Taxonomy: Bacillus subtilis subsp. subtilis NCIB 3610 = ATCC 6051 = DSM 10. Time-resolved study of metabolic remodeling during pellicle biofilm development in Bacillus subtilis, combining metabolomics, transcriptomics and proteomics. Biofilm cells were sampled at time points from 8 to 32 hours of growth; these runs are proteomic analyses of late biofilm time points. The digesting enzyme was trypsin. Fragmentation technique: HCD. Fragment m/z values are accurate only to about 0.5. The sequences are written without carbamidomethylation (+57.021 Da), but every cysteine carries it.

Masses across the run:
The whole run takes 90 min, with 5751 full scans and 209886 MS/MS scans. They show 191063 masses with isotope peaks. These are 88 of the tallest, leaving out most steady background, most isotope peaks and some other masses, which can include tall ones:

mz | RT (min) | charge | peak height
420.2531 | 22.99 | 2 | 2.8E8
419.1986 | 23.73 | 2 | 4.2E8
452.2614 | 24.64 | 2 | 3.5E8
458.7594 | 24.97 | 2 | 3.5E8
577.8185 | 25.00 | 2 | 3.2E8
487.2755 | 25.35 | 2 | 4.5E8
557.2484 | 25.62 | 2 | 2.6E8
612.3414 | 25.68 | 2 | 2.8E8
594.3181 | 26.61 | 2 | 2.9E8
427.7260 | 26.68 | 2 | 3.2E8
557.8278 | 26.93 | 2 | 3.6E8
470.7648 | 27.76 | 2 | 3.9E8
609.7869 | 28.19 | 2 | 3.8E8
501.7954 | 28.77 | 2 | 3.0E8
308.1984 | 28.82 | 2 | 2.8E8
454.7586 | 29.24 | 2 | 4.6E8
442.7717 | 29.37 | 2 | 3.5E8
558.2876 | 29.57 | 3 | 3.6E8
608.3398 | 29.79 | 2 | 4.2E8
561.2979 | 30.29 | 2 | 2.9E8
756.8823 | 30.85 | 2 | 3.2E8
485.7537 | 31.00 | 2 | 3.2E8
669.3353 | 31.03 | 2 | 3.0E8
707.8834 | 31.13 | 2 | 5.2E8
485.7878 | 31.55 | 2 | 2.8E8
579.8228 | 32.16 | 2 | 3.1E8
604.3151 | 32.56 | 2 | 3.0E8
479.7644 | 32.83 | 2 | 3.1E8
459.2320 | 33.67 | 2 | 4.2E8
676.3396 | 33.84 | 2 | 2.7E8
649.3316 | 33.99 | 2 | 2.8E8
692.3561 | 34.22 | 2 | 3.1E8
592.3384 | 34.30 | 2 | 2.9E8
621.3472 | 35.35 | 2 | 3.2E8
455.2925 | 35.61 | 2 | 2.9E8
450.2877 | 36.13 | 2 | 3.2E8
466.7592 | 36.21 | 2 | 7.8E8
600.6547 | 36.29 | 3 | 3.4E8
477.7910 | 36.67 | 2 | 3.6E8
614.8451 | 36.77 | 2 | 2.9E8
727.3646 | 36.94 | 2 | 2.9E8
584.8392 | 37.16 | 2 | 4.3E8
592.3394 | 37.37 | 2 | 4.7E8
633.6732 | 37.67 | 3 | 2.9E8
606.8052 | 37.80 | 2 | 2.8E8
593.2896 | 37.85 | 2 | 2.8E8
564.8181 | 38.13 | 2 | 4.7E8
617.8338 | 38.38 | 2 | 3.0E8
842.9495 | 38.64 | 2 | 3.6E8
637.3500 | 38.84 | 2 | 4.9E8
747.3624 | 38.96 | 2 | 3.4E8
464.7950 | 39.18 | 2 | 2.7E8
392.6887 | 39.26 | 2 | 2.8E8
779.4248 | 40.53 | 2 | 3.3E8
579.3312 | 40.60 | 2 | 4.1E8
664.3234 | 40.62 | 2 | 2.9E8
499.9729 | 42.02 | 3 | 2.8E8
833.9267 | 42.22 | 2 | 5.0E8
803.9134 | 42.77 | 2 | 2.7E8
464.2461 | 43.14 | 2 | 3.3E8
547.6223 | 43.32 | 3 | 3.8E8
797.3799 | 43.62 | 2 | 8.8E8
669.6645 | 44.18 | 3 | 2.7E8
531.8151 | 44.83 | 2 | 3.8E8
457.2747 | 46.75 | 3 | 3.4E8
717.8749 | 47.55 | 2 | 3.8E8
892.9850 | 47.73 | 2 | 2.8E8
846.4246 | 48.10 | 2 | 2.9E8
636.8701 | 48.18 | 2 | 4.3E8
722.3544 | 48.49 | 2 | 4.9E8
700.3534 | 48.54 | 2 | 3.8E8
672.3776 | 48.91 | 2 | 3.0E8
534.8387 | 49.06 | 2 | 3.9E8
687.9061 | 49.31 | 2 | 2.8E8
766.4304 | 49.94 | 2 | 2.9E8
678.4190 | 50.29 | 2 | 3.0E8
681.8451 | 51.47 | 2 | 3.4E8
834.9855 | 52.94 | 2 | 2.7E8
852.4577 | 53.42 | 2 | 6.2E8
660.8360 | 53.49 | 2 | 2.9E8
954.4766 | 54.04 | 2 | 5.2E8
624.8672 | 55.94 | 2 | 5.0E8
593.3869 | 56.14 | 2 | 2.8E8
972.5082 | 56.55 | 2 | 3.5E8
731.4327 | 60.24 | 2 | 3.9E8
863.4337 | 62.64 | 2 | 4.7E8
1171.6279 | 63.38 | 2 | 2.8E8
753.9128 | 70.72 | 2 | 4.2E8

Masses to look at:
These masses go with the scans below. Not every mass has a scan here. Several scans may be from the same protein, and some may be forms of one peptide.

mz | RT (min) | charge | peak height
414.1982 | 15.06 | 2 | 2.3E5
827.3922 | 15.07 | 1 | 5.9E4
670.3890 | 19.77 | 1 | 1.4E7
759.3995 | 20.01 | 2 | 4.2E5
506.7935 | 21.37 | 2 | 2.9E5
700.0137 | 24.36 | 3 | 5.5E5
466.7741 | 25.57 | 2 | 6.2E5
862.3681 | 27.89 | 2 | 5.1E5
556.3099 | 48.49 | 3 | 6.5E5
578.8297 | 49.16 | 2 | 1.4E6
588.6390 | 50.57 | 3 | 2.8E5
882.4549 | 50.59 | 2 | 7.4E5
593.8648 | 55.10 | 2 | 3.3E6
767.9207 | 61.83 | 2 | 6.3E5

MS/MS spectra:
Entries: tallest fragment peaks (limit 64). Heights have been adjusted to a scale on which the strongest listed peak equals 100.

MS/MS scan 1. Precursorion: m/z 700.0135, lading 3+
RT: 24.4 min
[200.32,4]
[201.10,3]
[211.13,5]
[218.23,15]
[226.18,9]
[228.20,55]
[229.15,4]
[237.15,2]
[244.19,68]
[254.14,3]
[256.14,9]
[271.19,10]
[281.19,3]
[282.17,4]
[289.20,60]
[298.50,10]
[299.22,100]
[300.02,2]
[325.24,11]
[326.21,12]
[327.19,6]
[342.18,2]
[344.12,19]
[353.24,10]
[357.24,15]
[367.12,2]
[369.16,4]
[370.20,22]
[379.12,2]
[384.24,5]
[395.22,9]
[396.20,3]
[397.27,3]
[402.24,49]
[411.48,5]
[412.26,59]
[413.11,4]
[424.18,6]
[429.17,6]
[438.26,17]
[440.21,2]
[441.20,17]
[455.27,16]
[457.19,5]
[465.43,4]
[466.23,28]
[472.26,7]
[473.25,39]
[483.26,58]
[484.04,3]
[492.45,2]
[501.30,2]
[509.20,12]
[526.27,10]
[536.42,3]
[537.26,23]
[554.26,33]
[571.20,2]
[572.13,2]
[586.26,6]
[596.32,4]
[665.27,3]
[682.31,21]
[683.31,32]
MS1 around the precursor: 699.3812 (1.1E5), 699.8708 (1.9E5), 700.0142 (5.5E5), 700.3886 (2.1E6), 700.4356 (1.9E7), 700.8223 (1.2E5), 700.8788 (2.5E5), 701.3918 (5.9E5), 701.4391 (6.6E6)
Peak assignments:
501.30 y4
402.24 y7^2
397.27 b4
Plausible peptides:
1. TASHAVISVKDEGNGMPQEK (prob. 55%)
Source protein: Sporulation kinase C (kinC, P39764), if the peptide is right

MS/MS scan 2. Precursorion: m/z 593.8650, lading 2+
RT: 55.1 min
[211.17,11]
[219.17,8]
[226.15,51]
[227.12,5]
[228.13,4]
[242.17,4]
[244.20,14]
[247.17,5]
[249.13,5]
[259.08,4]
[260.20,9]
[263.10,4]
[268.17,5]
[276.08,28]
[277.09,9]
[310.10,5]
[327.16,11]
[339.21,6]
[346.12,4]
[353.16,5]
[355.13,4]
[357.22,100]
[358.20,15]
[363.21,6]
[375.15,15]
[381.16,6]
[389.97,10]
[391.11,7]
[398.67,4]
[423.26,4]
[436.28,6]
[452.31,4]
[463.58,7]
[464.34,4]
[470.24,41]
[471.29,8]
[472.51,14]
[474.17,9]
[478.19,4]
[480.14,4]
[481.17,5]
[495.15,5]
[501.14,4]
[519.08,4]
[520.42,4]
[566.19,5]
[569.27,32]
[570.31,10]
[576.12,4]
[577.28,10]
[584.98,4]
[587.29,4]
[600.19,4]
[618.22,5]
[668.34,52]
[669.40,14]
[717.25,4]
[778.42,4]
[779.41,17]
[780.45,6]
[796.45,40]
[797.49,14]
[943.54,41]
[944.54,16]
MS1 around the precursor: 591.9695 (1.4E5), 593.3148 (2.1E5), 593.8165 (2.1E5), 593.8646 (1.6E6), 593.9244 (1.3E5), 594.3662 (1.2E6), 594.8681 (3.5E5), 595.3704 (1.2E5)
Peak assignments:
260.20 y2
357.22 y3
470.24 y4
569.27 y5
668.34 y6
796.45 y7
398.67 y7^2
943.54 y8
472.51 y8^2
244.20 b3
391.11 b4
618.22 b6
717.25 b7
242.17 y2-H2O
339.21 y3-H2O
452.31 y4-H2O
778.42 y7-H2O
779.41 y7-NH3
226.15 b3-H2O
501.14 b5-H2O
600.19 b6-H2O
363.21 a4
358.20 y3+i
471.29 y4+i
570.31 y5+i
669.40 y6+i
780.45 y7-NH3+i
797.49 y7+i
944.54 y8+i
Plausible peptides:
1. GSVFQVVLPLK (prob. 99%)
Source protein: Sporulation kinase C (kinC, P39764)

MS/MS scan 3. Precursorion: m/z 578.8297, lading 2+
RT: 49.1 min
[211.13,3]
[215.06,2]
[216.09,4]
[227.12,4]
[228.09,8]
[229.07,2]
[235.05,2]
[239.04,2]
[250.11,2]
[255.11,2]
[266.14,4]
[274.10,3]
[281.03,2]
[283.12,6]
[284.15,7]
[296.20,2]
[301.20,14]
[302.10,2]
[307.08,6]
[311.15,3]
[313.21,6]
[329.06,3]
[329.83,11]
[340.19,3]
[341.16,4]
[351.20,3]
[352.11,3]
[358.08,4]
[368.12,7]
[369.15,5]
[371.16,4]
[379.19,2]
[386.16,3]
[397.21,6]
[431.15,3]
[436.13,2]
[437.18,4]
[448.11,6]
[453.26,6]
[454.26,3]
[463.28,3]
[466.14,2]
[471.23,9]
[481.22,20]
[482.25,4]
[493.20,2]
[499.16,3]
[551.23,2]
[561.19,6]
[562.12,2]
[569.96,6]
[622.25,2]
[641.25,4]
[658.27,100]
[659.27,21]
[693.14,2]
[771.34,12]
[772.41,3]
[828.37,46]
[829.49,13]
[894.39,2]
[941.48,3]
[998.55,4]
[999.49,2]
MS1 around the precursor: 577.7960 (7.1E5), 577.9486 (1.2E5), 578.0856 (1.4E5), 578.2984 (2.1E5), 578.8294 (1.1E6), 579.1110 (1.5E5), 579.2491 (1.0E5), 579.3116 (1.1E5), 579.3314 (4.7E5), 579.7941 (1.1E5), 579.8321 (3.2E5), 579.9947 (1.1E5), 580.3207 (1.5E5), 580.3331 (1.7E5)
Peak assignments:
448.11 y3
561.19 y4
658.27 y5
329.83 y5^2
771.34 y6
828.37 y7
941.48 y8
998.55 y9
216.09 b3
329.06 b4
386.16 b5
499.16 b6
431.15 y3-NH3
641.25 y5-NH3
311.15 b4-H2O
368.12 b5-H2O
481.22 b6-H2O
301.20 a4
358.08 a5
471.23 y8^2 or a6
482.25 b6-H2O+i
562.12 y4+i
659.27 y5+i
772.41 y6+i
829.49 y7+i
999.49 y9+i
Plausible peptides:
1. GTGLGLPICLR (prob. 99%)
Source protein: Sporulation kinase C (kinC, P39764)

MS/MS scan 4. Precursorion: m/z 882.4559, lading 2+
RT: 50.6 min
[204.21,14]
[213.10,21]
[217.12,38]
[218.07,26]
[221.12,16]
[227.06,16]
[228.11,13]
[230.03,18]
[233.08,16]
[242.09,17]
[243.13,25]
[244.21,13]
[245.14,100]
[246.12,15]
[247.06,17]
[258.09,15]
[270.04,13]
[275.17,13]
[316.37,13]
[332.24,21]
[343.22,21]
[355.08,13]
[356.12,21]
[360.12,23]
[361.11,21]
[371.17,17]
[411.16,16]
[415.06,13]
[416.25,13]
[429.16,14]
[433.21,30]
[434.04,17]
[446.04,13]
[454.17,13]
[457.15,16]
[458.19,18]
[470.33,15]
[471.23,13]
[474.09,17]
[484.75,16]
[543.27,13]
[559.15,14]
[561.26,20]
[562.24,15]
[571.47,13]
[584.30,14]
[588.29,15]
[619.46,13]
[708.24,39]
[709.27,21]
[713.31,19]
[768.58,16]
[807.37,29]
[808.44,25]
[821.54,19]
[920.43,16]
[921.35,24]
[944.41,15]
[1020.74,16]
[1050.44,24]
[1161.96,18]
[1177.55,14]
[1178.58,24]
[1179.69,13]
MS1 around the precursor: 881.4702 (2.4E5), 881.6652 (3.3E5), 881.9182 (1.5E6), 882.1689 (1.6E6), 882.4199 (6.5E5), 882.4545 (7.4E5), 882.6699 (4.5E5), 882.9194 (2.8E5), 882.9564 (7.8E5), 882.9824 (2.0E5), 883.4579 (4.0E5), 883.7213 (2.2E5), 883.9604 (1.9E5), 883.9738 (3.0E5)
Peak assignments:
218.07 y2
332.24 y3
433.21 y4
561.26 y5
708.24 y6
807.37 y7
920.43 y8
1177.55 y10
245.14 b2
360.12 b3
474.09 b4
543.27 y5-H2O
227.06 b2-H2O
457.15 b4-NH3
217.12 a2
709.27 y6+i
Plausible peptides:
1. IMDNLQEIVFQTNAK (prob. 99%)
Source protein: Sporulation kinase C (kinC, P39764)

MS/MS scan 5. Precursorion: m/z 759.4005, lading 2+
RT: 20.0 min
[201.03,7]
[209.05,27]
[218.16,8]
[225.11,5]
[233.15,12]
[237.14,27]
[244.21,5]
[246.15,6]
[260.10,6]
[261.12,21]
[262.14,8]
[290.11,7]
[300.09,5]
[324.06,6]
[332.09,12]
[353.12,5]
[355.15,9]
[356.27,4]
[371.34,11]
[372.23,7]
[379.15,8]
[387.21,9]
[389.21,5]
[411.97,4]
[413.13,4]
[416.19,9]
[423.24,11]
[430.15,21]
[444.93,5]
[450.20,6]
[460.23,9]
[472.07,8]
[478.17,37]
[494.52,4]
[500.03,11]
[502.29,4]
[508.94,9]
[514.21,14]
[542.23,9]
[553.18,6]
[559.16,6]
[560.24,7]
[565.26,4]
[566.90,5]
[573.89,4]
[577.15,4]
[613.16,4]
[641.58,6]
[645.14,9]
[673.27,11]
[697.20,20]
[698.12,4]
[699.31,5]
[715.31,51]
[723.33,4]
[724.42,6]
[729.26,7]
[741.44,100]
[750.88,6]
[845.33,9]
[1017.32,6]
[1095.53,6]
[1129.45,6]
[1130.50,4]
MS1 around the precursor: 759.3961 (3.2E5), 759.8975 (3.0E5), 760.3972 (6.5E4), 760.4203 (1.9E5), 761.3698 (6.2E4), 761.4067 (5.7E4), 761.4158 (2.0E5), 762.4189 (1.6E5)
Peak assignments:
261.12 y2
389.21 y3
502.29 y4
845.33 y7
1095.53 y9
237.14 b2
560.24 b5
673.27 b6
508.94 b9^2
1129.45 b10
290.11 b3-H2O
542.23 b5-H2O
209.05 a2
423.24 b4 or y7^2
1130.50 b10+i
Plausible peptides:
1. HVADHINTQIQNK (prob. 90%)
Source protein: Sporulation kinase C (kinC, P39764)

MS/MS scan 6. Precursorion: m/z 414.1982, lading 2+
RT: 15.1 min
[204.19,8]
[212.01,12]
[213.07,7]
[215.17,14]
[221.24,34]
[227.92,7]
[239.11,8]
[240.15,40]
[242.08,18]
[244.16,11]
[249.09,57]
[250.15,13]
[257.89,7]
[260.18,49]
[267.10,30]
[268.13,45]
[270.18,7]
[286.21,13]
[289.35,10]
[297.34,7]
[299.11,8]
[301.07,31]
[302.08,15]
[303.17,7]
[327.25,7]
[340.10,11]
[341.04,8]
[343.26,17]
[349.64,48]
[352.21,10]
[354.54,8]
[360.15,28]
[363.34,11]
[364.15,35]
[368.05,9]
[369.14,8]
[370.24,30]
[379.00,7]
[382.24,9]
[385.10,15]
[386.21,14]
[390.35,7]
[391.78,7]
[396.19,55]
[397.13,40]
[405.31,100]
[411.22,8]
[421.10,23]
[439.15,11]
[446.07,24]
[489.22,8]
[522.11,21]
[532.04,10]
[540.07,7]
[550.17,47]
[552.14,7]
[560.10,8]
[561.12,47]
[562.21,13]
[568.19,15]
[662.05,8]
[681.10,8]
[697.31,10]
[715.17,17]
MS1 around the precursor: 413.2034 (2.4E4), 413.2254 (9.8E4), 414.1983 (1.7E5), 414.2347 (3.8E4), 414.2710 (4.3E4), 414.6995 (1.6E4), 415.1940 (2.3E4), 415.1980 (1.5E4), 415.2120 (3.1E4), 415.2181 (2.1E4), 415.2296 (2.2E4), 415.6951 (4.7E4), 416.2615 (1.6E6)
Peak assignments:
260.18 y2
561.12 y5
349.64 y6^2
267.10 b2
382.24 b3
439.15 b4
568.19 b5
249.09 b2-H2O
364.15 b3-H2O
421.10 b4-H2O
550.17 b5-H2O
239.11 a2
411.22 a4
405.31 p-H2O^2
562.21 y5+i
Plausible peptides:
1. EHDGELK (prob. 99%)
Source protein: Sporulation kinase C (kinC, P39764)

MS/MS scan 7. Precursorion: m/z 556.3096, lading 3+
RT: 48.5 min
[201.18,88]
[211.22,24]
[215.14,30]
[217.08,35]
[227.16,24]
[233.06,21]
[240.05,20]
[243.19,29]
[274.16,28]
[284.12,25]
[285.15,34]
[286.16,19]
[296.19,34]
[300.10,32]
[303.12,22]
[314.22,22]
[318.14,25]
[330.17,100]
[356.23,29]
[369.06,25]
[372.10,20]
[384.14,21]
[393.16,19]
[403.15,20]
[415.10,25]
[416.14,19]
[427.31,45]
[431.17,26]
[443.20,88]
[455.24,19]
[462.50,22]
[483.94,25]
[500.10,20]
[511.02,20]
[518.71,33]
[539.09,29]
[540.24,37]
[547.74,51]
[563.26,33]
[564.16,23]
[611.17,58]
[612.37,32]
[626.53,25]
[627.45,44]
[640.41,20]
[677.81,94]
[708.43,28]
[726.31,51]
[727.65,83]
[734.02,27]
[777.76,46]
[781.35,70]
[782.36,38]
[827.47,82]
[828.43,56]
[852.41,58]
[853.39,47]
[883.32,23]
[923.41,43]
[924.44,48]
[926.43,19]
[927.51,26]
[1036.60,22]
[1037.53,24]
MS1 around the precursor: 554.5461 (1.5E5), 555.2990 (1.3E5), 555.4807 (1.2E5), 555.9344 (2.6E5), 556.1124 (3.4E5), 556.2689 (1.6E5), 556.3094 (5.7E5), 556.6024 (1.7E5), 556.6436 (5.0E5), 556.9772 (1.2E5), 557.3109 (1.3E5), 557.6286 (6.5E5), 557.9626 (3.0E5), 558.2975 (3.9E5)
Peak assignments:
274.16 y2
403.15 y3
540.24 y4
611.17 y5
781.35 y7
852.41 y8
285.15 y8^3
923.41 y9
462.50 y9^2
1036.60 y10
518.71 y10^2
677.81 y13^2
734.02 y14^2
777.76 y15^2
201.18 b2
314.22 b3
415.10 b4
726.31 b7-H2O
782.36 y7+i
Plausible peptides:
1. LSITSELAAGIAHEVR (prob. 99%)
Source protein: Sporulation kinase C (kinC, P39764)

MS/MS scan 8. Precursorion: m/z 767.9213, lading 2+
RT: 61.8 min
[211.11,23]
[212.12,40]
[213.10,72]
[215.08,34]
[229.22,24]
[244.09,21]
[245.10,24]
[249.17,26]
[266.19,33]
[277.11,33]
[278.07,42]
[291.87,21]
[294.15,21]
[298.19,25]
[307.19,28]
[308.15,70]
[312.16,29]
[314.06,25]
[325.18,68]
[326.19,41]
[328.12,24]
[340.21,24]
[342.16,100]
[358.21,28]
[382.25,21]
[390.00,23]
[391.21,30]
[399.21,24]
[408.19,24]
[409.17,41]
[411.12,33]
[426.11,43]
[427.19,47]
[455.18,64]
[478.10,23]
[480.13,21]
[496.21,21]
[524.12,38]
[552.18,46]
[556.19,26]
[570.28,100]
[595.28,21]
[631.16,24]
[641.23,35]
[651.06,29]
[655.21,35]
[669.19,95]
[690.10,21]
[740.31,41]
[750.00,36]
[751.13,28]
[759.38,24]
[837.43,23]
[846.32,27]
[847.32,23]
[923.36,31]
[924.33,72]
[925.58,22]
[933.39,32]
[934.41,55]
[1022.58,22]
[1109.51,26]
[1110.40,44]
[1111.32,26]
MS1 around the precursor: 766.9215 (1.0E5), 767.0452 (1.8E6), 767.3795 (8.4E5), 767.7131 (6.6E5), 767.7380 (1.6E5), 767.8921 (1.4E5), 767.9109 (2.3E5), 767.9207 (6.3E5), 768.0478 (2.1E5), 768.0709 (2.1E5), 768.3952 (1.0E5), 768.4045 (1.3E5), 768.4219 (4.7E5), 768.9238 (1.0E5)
Peak assignments:
278.07 y2
391.21 y3
923.36 y8
1022.58 y9
1109.51 y10
212.12 b2
325.18 b3
426.11 b4
307.19 b3-H2O
308.15 b3-NH3
408.19 b4-H2O
409.17 b4-NH3
496.21 b5-NH3
595.28 b6-NH3
Plausible peptides:
1. NPLTSVSGFLQIMK (prob. 99%)
Source protein: Sporulation kinase C (kinC, P39764)

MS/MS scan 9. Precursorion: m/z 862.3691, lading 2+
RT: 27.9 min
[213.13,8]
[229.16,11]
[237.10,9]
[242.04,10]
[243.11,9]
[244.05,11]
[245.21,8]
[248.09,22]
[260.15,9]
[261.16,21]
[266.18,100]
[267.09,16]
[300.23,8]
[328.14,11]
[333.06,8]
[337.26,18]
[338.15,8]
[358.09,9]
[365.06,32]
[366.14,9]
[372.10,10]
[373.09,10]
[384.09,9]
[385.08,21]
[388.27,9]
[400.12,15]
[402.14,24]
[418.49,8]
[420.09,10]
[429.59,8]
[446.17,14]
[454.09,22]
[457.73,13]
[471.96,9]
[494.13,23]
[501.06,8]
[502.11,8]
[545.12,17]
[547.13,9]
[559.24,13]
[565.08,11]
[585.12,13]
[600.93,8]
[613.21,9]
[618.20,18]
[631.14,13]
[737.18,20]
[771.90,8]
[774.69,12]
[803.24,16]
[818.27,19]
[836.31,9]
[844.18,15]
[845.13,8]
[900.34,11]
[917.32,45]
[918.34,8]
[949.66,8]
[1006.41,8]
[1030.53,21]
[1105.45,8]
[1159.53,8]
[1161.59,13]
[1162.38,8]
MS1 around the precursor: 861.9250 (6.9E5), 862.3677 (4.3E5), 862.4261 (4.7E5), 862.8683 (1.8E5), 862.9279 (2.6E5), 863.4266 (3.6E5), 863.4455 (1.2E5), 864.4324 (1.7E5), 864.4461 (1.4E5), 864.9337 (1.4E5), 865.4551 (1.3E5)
Peak assignments:
260.15 y2
388.27 y3
631.14 y5
803.24 y7
402.14 y7^2
917.32 y8
1030.53 y9
1161.59 y10
242.04 y2-H2O
613.21 y5-H2O
900.34 y8-NH3
213.13 b2-H2O
328.14 b3-H2O
385.08 b4-H2O
545.12 b5-H2O
918.34 y8+i
Plausible peptides:
1. ETDGCMINGDENQLK (prob. 99%)
Source protein: Sporulation kinase C (kinC, P39764)

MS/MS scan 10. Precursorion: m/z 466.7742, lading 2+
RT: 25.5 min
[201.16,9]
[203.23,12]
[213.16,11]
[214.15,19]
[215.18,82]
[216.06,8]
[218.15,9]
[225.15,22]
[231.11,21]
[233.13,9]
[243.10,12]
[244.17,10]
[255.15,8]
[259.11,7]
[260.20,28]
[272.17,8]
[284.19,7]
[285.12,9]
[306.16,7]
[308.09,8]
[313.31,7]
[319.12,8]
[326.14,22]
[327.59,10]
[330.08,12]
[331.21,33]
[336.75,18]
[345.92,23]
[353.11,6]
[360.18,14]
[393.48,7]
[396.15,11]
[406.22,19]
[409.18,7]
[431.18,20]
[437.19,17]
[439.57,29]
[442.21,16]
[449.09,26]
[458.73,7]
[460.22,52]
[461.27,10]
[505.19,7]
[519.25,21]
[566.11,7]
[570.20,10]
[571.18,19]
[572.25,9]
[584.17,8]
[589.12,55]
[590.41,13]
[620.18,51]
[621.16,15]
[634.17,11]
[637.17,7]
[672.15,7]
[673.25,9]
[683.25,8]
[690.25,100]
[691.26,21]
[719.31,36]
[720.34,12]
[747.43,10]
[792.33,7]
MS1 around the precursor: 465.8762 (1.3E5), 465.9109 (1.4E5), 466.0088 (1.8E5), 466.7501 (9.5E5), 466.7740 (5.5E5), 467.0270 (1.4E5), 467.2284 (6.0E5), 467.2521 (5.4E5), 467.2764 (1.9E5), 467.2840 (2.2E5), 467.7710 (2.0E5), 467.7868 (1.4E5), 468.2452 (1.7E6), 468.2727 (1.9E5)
Peak assignments:
218.15 y2
319.12 y3
406.22 y4
519.25 y5
260.20 y5^2
620.18 y6
719.31 y7
360.18 y7^2
214.15 b3
313.31 b4
396.15 b5-H2O
285.12 a4
621.16 y6+i
720.34 y7+i
Plausible peptides:
1. GGVVTISTAK (prob. 99%)
Source protein: Sporulation kinase C (kinC, P39764)

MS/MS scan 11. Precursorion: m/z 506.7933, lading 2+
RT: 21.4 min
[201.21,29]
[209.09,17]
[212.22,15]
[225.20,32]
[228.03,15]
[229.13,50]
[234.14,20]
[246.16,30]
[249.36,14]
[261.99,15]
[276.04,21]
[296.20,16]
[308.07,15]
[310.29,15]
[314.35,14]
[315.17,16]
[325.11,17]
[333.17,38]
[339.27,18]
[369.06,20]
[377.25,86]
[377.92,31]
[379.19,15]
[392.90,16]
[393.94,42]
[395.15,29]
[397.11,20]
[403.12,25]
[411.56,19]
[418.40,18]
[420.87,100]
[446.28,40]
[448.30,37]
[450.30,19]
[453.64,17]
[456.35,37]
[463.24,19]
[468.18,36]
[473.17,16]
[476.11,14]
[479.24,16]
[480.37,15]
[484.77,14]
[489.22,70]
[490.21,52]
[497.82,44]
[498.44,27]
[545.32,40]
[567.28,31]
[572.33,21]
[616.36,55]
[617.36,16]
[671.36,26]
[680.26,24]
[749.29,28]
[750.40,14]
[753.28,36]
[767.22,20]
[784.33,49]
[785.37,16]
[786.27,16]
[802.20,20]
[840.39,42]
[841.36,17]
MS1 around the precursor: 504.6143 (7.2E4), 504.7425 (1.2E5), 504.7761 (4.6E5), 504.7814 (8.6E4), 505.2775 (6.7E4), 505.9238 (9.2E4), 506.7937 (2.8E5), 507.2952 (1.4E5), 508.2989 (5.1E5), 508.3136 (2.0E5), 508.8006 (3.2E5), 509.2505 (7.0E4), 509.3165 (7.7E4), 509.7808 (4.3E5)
Peak assignments:
246.16 y2
333.17 y3
446.28 y4
545.32 y5
616.36 y6
753.28 y7
377.25 y7^2
840.39 y8
420.87 y8^2
456.35 y9^2
397.11 b4
468.18 b5
567.28 b6
680.26 b7
315.17 y3-H2O
379.19 b4-H2O
749.29 b8-H2O
497.82 p-H2O^2
617.36 y6+i
750.40 b8-H2O+i
841.36 y8+i
Plausible peptides:
1. TASHAVISVK (prob. 99%)
Source protein: Sporulation kinase C (kinC, P39764)

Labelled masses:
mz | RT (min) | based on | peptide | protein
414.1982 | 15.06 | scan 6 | EHDGELK | kinC
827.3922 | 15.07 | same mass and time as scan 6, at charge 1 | EHDGELK | kinC
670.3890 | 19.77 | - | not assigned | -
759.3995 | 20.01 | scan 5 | HVADHINTQIQNK | kinC
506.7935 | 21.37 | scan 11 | TASHAVISVK | kinC
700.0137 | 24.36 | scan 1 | TASHAVISVKDEGNGMPQEK (uncertain) | kinC, if the peptide is right
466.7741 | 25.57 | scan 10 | GGVVTISTAK | kinC
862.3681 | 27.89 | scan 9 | ETDGCMINGDENQLK | kinC
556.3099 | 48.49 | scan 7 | LSITSELAAGIAHEVR | kinC
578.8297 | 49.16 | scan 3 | GTGLGLPICLR | kinC
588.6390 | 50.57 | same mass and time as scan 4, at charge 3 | IMDNLQEIVFQTNAK | kinC
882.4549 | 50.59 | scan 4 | IMDNLQEIVFQTNAK | kinC
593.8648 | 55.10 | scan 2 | GSVFQVVLPLK | kinC
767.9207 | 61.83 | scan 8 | NPLTSVSGFLQIMK | kinC

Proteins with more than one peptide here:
- Scans 2, 3, 4, 5, 6, 7, 8, 9, 10 and 11: 10 peptides of Sporulation kinase C (kinC, P39764). These scans cover residues 83-97, 132-144, 212-241, 312-326, 343-362, 387-397, 401-407 and 415-425 of its 428 residues. Scan 1 may belong here too.